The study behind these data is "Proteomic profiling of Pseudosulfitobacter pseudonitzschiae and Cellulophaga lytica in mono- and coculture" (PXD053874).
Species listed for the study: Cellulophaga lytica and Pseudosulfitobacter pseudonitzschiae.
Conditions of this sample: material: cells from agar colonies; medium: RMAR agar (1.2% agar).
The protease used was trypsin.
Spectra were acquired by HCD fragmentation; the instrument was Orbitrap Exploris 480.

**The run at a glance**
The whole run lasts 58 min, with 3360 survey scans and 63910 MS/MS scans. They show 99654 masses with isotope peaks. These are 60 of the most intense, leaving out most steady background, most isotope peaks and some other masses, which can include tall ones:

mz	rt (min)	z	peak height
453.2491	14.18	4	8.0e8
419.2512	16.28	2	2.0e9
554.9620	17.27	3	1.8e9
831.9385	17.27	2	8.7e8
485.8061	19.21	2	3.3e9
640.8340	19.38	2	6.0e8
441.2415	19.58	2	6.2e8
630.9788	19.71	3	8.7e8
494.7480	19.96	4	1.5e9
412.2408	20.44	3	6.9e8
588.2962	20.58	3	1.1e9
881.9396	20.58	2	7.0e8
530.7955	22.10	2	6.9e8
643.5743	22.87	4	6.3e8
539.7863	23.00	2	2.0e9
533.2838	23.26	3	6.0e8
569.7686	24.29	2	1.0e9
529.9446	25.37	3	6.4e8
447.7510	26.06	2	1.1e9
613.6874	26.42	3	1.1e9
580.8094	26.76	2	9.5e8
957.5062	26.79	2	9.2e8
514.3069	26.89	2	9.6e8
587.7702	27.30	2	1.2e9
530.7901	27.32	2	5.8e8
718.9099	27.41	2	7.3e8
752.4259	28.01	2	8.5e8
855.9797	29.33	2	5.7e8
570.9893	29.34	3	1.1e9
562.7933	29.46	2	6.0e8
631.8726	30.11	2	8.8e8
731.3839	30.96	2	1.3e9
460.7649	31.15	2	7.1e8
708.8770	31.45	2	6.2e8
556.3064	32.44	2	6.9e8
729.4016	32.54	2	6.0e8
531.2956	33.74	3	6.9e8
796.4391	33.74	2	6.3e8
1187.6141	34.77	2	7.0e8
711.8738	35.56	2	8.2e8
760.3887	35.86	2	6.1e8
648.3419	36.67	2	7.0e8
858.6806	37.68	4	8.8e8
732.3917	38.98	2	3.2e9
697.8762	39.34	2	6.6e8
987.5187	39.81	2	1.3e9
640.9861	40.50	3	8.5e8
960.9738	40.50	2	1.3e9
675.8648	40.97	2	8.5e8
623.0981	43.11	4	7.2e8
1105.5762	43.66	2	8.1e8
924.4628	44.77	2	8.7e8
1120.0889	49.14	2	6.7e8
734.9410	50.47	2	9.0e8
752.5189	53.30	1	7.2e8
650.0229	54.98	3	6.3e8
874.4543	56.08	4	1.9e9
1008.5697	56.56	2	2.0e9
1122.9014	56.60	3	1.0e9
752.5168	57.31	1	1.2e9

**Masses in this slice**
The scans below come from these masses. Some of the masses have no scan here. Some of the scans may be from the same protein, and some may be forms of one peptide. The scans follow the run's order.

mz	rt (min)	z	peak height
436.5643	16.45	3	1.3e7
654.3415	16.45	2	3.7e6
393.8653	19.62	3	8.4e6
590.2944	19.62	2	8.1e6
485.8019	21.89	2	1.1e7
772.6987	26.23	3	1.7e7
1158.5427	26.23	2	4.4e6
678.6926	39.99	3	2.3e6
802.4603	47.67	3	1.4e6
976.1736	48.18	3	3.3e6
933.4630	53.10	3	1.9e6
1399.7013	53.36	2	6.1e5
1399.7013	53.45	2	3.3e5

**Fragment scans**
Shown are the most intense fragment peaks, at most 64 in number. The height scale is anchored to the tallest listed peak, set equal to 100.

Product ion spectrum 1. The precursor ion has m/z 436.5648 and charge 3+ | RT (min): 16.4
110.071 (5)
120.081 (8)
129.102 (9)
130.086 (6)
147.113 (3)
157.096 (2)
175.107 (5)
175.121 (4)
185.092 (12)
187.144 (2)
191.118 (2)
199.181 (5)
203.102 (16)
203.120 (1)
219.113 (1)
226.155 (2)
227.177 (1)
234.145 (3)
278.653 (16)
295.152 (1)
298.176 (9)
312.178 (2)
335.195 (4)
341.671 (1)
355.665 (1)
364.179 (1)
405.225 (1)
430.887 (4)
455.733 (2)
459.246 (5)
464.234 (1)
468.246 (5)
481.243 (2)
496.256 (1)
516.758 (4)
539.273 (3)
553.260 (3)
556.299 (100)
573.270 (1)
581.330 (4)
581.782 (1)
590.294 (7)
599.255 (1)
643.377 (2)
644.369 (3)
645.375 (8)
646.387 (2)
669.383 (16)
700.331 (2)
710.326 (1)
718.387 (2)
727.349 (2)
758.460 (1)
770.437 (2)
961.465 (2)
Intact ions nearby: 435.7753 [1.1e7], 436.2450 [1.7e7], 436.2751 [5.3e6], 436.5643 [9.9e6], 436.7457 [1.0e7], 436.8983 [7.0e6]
Fragment matches: 110.071 imm(H), 120.081 imm(F), 129.102 y(1)-H2O+, 130.086 y(1)-NH3+, 147.113 y(1)+, 234.145 y(2)+, 355.665 b(6)-NH3++, 364.179 b(6)++, 430.887 precursor-NH3+++, 464.234 b(8)++, 468.246 y(4)+, 481.243 y(8)++, 516.758 y(9)++, 573.270 b(5)-NH3+, 581.330 y(5)+, 581.782 y(10)-NH3++, 590.294 b(5)+, 710.326 b(6)-NH3+, 718.387 y(6)+, 727.349 b(6)+, 961.465 y(8)+
Likeliest peptide: KFANEHISFSK (99%)

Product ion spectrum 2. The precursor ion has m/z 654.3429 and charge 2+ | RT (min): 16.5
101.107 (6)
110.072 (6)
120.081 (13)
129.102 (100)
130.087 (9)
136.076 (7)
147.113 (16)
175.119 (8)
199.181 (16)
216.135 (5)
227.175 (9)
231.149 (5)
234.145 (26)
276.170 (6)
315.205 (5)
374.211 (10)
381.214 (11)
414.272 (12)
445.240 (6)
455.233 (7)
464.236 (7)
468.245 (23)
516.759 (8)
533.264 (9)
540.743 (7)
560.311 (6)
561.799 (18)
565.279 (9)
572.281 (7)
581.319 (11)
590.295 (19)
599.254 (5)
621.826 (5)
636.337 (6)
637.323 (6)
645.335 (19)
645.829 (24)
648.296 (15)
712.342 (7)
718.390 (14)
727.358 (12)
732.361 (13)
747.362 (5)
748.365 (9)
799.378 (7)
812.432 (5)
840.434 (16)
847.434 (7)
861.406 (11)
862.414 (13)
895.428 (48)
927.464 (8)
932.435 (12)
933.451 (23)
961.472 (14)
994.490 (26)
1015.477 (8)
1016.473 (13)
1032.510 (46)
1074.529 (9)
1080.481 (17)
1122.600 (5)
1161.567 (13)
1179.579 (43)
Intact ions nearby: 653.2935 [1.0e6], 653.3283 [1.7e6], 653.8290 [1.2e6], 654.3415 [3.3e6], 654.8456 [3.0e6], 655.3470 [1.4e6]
Same neutral mass as scan 1, at another charge and at about the same time. The peaks in common include scan 1's b(6)+, b(8)++, y(1)+, y(2)+, y(4)+, y(6)+, y(8)+ and y(9)++.
Fragment matches: 101.107 a(1)+, 110.072 imm(H), 120.081 imm(F), 129.102 y(1)-H2O+, 130.087 y(1)-NH3+, 147.113 y(1)+, 216.135 y(2)-H2O+, 234.145 y(2)+, 276.170 b(2)+, 381.214 y(3)+, 455.233 b(8)-H2O++, 464.236 b(8)++, 468.245 y(4)+, 516.759 y(9)++, 572.281 b(5)-H2O+, 590.295 b(5)+, 645.335 precursor-H2O++, 645.829 precursor-NH3++, 718.390 y(6)+, 727.358 b(6)+, 840.434 b(7)+, 847.434 y(7)+, 927.464 b(8)+, 961.472 y(8)+, 1015.477 y(9)-NH3+, 1032.510 y(9)+, 1074.529 b(9)+, 1161.567 b(10)+, 1179.579 y(10)+
Likeliest peptide: KFANEHISFSK (99%)
Likely also present: IIM[+15.9949]ANVDSAAER, charge 2, m/z 653.33; its peaks: 175.119 y(1)+, 227.175 b(2)+, 374.211 b(3)+, 533.264 y(5)+, 648.296 y(6)+, 747.362 y(7)+, 861.406 y(8)+

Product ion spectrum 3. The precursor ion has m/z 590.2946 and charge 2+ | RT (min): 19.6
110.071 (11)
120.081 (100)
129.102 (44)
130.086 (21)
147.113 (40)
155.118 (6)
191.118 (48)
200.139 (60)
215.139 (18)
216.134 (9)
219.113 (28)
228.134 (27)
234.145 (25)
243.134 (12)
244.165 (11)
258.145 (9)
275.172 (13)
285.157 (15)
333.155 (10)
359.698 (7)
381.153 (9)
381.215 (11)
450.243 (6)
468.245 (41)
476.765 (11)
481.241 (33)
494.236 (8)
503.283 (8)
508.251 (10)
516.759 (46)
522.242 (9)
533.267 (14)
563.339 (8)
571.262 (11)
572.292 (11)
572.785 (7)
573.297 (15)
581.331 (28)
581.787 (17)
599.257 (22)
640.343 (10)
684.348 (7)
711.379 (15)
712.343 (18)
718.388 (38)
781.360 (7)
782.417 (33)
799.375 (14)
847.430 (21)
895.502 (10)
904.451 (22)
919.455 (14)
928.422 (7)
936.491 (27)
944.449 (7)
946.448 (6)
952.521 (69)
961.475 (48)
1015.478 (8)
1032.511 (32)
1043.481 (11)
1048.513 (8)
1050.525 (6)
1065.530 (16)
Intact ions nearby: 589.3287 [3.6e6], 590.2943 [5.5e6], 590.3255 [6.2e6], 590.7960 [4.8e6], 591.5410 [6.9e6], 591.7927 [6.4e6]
Relative to scan 2, this peptide measures about 128.10 Da lighter. Shared peaks include that scan's y(2)+, y(3)+, y(4)+, y(6)+, y(7)+, y(8)+, y(9)+ and y(9)++. Moved by the same mass: that scan's b(6)+ to 599.257 (b(5)+ here), b(7)+ to 712.343 (b(6)+ here), b(8)+ to 799.375 (b(7)+ here), b(9)+ to 946.448 (b(8)+ here).
Fragment matches: 110.071 imm(H), 120.081 imm(F), 129.102 y(1)-H2O+, 130.086 y(1)-NH3+, 147.113 y(1)+, 191.118 a(2)+, 216.134 y(2)-H2O+, 219.113 b(2)+, 234.145 y(2)+, 333.155 b(3)+, 359.698 y(6)++, 381.153 internal NEH, 381.215 y(3)+, 468.245 y(4)+, 481.241 y(8)++, 494.236 internal NEHI, 508.251 y(9)-NH3++, 516.759 y(9)++, 571.262 a(5)+, 581.331 y(5)+, 599.257 b(5)+, 684.348 a(6)+, 712.343 b(6)+, 718.388 y(6)+, 781.360 b(7)-H2O+, 799.375 b(7)+, 847.430 y(7)+, 944.449 y(8)-NH3+, 946.448 b(8)+, 961.475 y(8)+, 1032.511 y(9)+
Likeliest peptide: FANEHISFSK (99%)
Likely also present: NIGIAAHIDAGK, charge 2, m/z 590.33; its peaks: 228.134 b(2)+, 275.172 y(3)+, 285.157 b(3)+, 503.283 y(5)+, 640.343 y(6)+, 711.379 y(7)+, 782.417 y(8)+, 895.502 y(9)+, 952.521 y(10)+

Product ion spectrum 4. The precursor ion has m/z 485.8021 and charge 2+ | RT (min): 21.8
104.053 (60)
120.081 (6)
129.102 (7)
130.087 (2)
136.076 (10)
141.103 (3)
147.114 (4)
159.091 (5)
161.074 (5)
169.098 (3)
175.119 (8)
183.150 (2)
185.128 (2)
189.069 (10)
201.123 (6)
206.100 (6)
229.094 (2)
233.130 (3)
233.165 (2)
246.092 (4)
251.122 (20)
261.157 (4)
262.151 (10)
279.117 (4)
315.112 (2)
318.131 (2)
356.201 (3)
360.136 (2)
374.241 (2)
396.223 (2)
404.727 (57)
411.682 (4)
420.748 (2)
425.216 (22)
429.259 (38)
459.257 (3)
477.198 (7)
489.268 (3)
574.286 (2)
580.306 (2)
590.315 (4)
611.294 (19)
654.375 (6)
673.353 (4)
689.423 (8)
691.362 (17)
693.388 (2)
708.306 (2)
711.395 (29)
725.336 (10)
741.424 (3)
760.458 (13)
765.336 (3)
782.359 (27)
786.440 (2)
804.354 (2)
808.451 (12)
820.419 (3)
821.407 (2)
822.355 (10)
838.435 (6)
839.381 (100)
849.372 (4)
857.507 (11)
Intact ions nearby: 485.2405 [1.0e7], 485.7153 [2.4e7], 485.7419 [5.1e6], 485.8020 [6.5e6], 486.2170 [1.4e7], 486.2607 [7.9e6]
Fragment matches: 129.102 y(1)-H2O+, 130.087 y(1)-NH3+, 147.114 y(1)+, 183.150 a(2)+, 396.223 b(4)+, 420.748 y(8)-NH3++, 429.259 y(8)++, 689.423 y(6)+, 693.388 b(7)-H2O+, 711.395 b(7)+, 760.458 y(7)+, 857.507 y(8)+
Likeliest peptide: IPANITTIK (99%)
Likely also present: MGGNWYSR, charge 2, m/z 485.72; its peaks: 175.119 y(1)+, 189.069 b(2)+, 246.092 b(3)+, 262.151 y(2)+, 360.136 b(4)+, 425.216 y(3)+, 611.294 y(4)+, 725.336 y(5)+, 782.359 y(6)+, 839.381 y(7)+

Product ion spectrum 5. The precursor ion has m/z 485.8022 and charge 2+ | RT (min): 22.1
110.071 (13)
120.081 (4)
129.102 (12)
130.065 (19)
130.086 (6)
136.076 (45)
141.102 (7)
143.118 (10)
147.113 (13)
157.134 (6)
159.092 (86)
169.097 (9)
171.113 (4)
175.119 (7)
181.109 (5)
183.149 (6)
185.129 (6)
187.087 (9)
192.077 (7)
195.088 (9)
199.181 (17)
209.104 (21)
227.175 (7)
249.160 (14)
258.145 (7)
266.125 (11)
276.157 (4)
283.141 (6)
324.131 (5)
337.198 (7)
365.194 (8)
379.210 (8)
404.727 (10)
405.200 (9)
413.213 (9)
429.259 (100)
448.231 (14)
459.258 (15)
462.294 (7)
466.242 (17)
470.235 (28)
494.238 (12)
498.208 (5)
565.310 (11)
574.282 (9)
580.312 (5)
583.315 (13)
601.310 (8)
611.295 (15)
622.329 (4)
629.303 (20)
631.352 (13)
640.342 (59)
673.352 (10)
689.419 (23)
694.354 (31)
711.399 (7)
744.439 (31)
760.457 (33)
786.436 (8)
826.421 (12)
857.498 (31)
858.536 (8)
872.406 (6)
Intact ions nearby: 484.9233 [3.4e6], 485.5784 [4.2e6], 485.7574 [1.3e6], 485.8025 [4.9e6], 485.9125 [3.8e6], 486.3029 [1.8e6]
The same precursor as scan 4 and at about the same time. Recurring here: scan 4's b(7)+, y(1)+, y(6)+, y(7)+ and y(8)++.
Fragment matches: 129.102 y(1)-H2O+, 130.086 y(1)-NH3+, 147.113 y(1)+, 183.149 a(2)+, 283.141 internal PAN, 429.259 y(8)++, 462.294 y(4)+, 689.419 y(6)+, 711.399 b(7)+, 760.457 y(7)+
Likeliest peptide: IPANITTIK (99%)

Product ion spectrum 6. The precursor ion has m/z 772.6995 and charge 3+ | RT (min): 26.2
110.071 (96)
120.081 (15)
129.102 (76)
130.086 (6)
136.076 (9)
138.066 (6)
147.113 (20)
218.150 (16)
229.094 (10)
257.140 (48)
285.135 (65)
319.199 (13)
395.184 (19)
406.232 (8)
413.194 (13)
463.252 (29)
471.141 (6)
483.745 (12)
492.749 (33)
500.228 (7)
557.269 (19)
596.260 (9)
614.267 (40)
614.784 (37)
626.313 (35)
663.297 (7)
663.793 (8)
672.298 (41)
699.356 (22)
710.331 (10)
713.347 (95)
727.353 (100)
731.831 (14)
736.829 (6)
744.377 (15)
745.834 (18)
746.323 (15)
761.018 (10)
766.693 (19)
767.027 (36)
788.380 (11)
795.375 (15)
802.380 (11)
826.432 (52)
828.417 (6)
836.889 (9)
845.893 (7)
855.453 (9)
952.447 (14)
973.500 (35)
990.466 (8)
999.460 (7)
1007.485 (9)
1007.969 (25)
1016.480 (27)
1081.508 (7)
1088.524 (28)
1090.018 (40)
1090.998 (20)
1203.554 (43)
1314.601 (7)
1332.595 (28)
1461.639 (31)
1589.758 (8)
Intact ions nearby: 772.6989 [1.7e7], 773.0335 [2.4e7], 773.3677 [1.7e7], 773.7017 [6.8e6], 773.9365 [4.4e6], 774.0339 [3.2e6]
Fragment matches: 110.071 imm(H), 120.081 imm(F), 129.102 y(1)-H2O+, 130.086 y(1)-NH3+, 136.076 imm(Y), 147.113 y(1)+, 218.150 y(2)+, 257.140 a(2)+, 285.135 b(2)+, 319.199 y(3)+, 395.184 b(3)-H2O+, 406.232 y(4)+, 413.194 b(3)+, 463.252 y(5)+, 483.745 b(8)-H2O++, 492.749 b(8)++, 500.228 b(4)+, 557.269 b(9)++, 596.260 b(5)-H2O+, 614.267 b(5)+, 614.784 b(10)++, 626.313 y(6)+, 663.297 b(11)-H2O++, 663.793 b(11)-NH3++, 672.298 b(11)++, 699.356 a(6)+, 710.331 b(6)-NH3+, 713.347 y(7)+, 727.353 b(6)+, 736.829 b(12)-H2O++, 745.834 b(12)++, 766.693 precursor-H2O+++, 767.027 precursor-NH3+++, 795.375 y(14)++, 802.380 b(13)++, 826.432 y(8)+, 836.889 b(14)-H2O++, 845.893 b(14)++, 855.453 b(7)+, 952.447 y(17)++, 973.500 y(9)+, 999.460 b(17)++, 1007.485 y(18)-H2O++, 1007.969 y(18)-NH3++, 1016.480 y(18)++, 1081.508 y(19)-NH3++, 1088.524 y(10)+, 1090.018 y(19)++, 1203.554 y(11)+, 1314.601 y(12)-H2O+, 1332.595 y(12)+, 1461.639 y(13)+, 1589.758 y(14)+
Likeliest peptide: HFQSNIKEEDDFLSYGSTAK (99%)

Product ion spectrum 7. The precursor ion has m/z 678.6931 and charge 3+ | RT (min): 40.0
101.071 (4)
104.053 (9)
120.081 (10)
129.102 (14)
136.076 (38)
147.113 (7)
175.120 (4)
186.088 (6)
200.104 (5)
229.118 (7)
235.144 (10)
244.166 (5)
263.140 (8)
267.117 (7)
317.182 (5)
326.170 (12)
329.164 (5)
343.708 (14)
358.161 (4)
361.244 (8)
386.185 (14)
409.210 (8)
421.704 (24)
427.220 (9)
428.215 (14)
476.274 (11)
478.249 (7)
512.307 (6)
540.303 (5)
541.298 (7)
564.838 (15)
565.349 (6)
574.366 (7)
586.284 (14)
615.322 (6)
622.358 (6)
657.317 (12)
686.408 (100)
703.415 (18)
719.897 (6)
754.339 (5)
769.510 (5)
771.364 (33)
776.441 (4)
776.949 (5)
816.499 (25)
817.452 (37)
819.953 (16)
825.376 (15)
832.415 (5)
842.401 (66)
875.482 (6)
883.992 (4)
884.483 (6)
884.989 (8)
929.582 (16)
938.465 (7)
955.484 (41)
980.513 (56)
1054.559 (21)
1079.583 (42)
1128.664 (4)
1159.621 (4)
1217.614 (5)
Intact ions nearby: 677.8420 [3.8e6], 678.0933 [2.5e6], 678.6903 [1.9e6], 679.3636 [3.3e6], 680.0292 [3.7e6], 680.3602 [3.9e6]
Fragment matches: 104.053 imm(M), 129.102 y(1)-H2O+, 136.076 imm(Y), 147.113 y(1)+, 186.088 internal AN, 229.118 internal LD, 235.144 internal VY-CO, 263.140 internal VY, 326.170 internal PLD, 329.164 b(6)++, 343.708 y(6)++, 361.244 y(3)+, 386.185 b(7)++, 421.704 b(8)++, 427.220 internal PLDT, 476.274 y(4)+, 478.249 b(9)++, 540.303 internal PLDTL, 586.284 b(5)+, 657.317 b(6)+, 686.408 y(6)+, 754.339 b(7)-NH3+, 771.364 b(7)+, 817.452 y(7)+, 825.376 b(8)-NH3+, 842.401 b(8)+, 938.465 b(9)-NH3+, 955.484 b(9)+, 980.513 y(8)+, 1054.559 b(10)+, 1079.583 y(9)+, 1217.614 b(11)+
Likeliest peptide: KDDNIANAIVYMPLDTLK (99%)

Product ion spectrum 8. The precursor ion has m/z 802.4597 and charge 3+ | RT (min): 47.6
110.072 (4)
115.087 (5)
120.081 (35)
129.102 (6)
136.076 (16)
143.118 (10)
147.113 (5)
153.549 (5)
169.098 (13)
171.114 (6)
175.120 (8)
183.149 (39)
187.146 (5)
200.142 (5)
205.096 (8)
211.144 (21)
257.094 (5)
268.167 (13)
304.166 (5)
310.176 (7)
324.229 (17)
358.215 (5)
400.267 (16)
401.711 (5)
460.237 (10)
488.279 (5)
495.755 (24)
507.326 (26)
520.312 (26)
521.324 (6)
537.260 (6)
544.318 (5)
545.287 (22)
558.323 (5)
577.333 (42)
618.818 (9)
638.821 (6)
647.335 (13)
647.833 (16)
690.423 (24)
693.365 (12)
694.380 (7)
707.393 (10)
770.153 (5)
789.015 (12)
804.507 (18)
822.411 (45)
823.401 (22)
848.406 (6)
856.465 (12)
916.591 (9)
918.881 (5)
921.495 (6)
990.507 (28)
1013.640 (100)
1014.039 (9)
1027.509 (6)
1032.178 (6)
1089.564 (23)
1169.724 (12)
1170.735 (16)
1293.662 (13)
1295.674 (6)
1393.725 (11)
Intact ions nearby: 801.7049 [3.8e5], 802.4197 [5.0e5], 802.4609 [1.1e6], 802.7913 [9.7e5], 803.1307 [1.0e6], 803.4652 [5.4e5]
Fragment matches: 110.072 imm(H), 120.081 imm(F), 129.102 y(1)-H2O+, 136.076 imm(Y), 143.118 internal GL-CO, 147.113 y(1)+, 169.098 internal PA, 171.114 internal GL, 183.149 internal PI-CO, 200.142 a(3)+, 205.096 internal FG, 211.144 internal PI, 268.167 internal PAV, 304.166 internal VFG, 310.176 y(2)+, 324.229 internal PIL, 460.237 b(9)++, 495.755 b(10)++, 507.326 y(9)++, 520.312 y(4)+, 545.287 b(11)++, 577.333 y(5)+, 618.818 b(12)++, 638.821 b(13)-NH3++, 647.335 b(13)++, 647.833 b(13)++ 13C, 690.423 y(6)+, 693.365 b(7)+, 822.411 b(8)+, 916.591 y(8)+, 990.507 b(10)+, 1013.640 y(9)+, 1089.564 b(11)+, 1169.724 y(11)+, 1170.735 y(11)+ 13C, 1293.662 b(13)+
Likeliest peptide: GGLHNTLEPAVFGVPILIGPIYK (99%)

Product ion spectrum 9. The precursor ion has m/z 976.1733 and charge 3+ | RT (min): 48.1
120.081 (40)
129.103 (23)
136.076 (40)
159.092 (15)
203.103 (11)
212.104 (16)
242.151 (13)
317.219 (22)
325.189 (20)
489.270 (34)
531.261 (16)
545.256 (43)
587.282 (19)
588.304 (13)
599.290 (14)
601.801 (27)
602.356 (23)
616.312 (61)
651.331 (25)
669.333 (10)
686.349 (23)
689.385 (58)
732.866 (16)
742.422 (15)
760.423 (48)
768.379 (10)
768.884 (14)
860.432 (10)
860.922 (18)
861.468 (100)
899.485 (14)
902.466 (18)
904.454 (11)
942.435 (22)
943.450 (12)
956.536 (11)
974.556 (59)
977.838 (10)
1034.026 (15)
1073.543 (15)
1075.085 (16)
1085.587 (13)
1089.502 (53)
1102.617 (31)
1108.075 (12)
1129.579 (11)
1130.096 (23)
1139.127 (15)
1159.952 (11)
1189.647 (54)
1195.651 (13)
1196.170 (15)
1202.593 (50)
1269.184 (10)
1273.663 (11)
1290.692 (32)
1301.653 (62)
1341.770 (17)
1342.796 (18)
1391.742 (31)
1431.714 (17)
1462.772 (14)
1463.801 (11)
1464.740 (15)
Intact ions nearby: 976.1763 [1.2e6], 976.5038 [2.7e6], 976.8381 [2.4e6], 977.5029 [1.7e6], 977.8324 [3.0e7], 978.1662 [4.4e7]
Fragment matches: 120.081 imm(F), 129.103 y(1)-H2O+, 136.076 imm(Y), 203.103 internal TT, 242.151 internal QL, 317.219 y(3)+, 489.270 y(5)+, 545.256 b(9)++, 587.282 internal PDNFI, 599.290 b(5)-NH3+, 601.801 b(10)++, 602.356 y(6)+, 616.312 b(5)+, 651.331 b(11)++, 686.349 internal PDNFIV, 689.385 y(7)+, 732.866 b(12)++, 742.422 y(8)-H2O+, 760.423 y(8)+, 768.379 b(13)++, 768.884 b(13)++ 13C, 860.432 b(15)-H2O++, 860.922 b(15)-NH3++, 861.468 y(9)+, 942.435 b(8)+, 956.536 y(10)-H2O+, 974.556 y(10)+, 1085.587 y(11)-NH3+, 1089.502 b(9)+, 1102.617 y(11)+, 1189.647 y(12)+, 1202.593 b(10)+, 1273.663 y(13)-NH3+, 1290.692 y(13)+, 1301.653 b(11)+, 1391.742 y(14)+, 1462.772 y(15)+, 1464.740 b(12)+
Likeliest peptide: KMNELPDNFIVYATTSQLTASLGDGLK (99%)

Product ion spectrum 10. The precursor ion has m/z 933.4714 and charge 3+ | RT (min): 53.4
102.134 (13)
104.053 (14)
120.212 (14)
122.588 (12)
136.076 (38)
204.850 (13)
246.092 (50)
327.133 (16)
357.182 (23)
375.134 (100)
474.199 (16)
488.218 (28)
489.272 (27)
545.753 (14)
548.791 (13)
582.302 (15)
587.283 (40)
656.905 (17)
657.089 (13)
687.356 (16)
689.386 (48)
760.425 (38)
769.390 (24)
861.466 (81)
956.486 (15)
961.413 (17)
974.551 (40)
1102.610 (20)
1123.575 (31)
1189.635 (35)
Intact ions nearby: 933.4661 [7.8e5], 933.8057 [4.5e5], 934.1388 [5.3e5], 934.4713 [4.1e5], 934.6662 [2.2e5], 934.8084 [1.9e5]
Relative to scan 9, the neutral mass is about 128.11 Da lighter. Shared peaks include scan 9's y(5)+, y(7)+, y(8)+, y(9)+, y(10)+, y(11)+ and y(12)+. Shifted by that mass: scan 9's b(5)+ to 488.218 (b(4)+ here), b(9)+ to 961.413 (b(8)+ here).
Fragment matches: 104.053 imm(M), 136.076 imm(Y), 246.092 b(2)+, 327.133 internal PDN, 375.134 b(3)+, 474.199 internal PDNF, 488.218 b(4)+, 489.272 y(5)+, 587.283 internal PDNFI, 689.386 y(7)+, 760.425 y(8)+, 861.466 y(9)+, 961.413 b(8)+, 974.551 y(10)+, 1102.610 y(11)+, 1189.635 y(12)+
Likeliest peptide: MNELPDNFIVYATTSQLTASLGDGLK (90%)

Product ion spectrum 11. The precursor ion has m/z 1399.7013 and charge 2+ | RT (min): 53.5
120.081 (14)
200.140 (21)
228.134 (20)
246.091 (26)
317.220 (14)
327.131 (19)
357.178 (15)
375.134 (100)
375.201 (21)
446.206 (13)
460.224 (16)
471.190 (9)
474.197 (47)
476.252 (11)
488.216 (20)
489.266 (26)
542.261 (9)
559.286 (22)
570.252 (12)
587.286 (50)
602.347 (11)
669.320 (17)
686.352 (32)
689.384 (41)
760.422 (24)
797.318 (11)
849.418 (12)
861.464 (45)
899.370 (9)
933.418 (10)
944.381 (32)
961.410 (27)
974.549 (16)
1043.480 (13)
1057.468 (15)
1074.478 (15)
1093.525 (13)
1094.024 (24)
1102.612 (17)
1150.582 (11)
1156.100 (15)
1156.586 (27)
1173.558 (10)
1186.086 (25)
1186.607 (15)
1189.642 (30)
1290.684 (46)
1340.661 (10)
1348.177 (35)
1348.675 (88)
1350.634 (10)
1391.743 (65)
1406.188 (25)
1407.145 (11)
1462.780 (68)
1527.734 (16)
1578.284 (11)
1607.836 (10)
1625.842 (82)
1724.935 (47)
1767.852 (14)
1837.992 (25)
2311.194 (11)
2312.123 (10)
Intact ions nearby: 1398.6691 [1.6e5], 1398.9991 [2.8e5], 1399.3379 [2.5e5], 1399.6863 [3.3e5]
Same neutral mass as scan 10, at another charge and at about the same time. The peaks in common include scan 10's b(8)+, y(5)+, y(7)+, y(8)+, y(9)+, y(10)+, y(11)+ and y(12)+.
Fragment matches: 120.081 imm(F), 246.091 b(2)+, 317.220 y(3)+, 327.131 internal PDN, 357.178 internal NEL, 375.134 b(3)+, 375.201 internal NFI, 460.224 a(4)+, 471.190 b(4)-NH3+, 474.197 internal PDNF, 488.216 b(4)+, 489.266 y(5)+, 587.286 internal PDNFI, 602.347 y(6)+, 686.352 internal PDNFIV, 689.384 y(7)+, 760.422 y(8)+, 797.318 b(7)-NH3+, 861.464 y(9)+, 933.418 a(8)+, 944.381 b(8)-NH3+, 961.410 b(8)+, 974.549 y(10)+, 1057.468 b(9)-NH3+, 1074.478 b(9)+, 1102.612 y(11)+, 1156.100 y(22)++, 1173.558 b(10)+, 1189.642 y(12)+, 1290.684 y(13)+, 1391.743 y(14)+, 1462.780 y(15)+, 1607.836 y(16)-H2O+, 1625.842 y(16)+, 1724.935 y(17)+, 1837.992 y(18)+, 2311.194 y(22)+
Likeliest peptide: MNELPDNFIVYATTSQLTASLGDGLK (99%)

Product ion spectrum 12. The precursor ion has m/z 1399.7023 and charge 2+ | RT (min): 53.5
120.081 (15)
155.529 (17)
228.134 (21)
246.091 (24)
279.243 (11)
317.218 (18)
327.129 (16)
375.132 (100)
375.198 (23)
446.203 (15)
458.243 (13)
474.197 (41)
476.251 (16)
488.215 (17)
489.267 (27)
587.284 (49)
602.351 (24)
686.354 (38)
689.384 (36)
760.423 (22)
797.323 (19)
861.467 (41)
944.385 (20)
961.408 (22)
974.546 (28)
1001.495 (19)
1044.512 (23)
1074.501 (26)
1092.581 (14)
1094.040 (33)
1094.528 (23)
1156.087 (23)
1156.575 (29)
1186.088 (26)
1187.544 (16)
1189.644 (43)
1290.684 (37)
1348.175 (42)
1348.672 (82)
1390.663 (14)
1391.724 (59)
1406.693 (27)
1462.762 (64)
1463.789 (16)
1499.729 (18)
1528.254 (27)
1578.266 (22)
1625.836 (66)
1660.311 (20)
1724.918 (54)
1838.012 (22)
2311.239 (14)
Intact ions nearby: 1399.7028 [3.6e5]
The same precursor as scan 11 and at about the same time. Shared peaks include scan 11's y(12)+, y(13)+, y(14)+, y(15)+, y(16)+, y(17)+, y(18)+ and y(22)++.
Fragment matches: 120.081 imm(F), 246.091 b(2)+, 317.218 y(3)+, 327.129 internal PDN, 375.132 b(3)+, 474.197 internal PDNF, 488.215 b(4)+, 489.267 y(5)+, 587.284 internal PDNFI, 602.351 y(6)+, 686.354 internal PDNFIV, 689.384 y(7)+, 760.423 y(8)+, 797.323 b(7)-NH3+, 861.467 y(9)+, 944.385 b(8)-NH3+, 961.408 b(8)+, 974.546 y(10)+, 1074.501 b(9)+, 1156.087 y(22)++, 1189.644 y(12)+, 1290.684 y(13)+, 1391.724 y(14)+, 1462.762 y(15)+, 1625.836 y(16)+, 1724.918 y(17)+, 1838.012 y(18)+
Likeliest peptide: MNELPDNFIVYATTSQLTASLGDGLK (99%)

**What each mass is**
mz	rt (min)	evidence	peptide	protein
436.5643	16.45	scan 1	KFANEHISFSK	LUD domain-containing protein (F0RAL6)
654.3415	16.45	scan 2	KFANEHISFSK	LUD domain-containing protein (F0RAL6)
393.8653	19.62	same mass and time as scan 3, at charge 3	FANEHISFSK	LUD domain-containing protein (F0RAL6)
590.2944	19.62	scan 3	FANEHISFSK	LUD domain-containing protein (F0RAL6)
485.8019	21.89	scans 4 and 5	IPANITTIK	LUD domain-containing protein (F0RAL6)
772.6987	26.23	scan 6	HFQSNIKEEDDFLSYGSTAK	LUD domain-containing protein (F0RAL6)
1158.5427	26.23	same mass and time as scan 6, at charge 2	HFQSNIKEEDDFLSYGSTAK	LUD domain-containing protein (F0RAL6)
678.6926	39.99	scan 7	KDDNIANAIVYMPLDTLK	3-deoxy-D-manno-octulosonic acid transferase (F0RA99)
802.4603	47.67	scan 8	GGLHNTLEPAVFGVPILIGPIYK	3-deoxy-D-manno-octulosonic acid transferase (F0RA99)
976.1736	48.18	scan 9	KMNELPDNFIVYATTSQLTASLGDGLK	LUD domain-containing protein (F0RAL6)
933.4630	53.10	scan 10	MNELPDNFIVYATTSQLTASLGDGLK	LUD domain-containing protein (F0RAL6)
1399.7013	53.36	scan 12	MNELPDNFIVYATTSQLTASLGDGLK	LUD domain-containing protein (F0RAL6)
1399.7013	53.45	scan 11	MNELPDNFIVYATTSQLTASLGDGLK	LUD domain-containing protein (F0RAL6)

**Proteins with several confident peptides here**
- Scans 1, 2, 3, 4, 5, 6, 9, 10, 11 and 12: 6 peptides of LUD domain-containing protein (Celly_0574, F0RAL6). These scans cover residues 86-96, 129-155 and 165-193 of its 203 residues.
- Scans 7 and 8: 2 peptides of 3-deoxy-D-manno-octulosonic acid transferase (Celly_1619, F0RA99). These scans cover residues 94-111 and 325-347 of its 416 residues.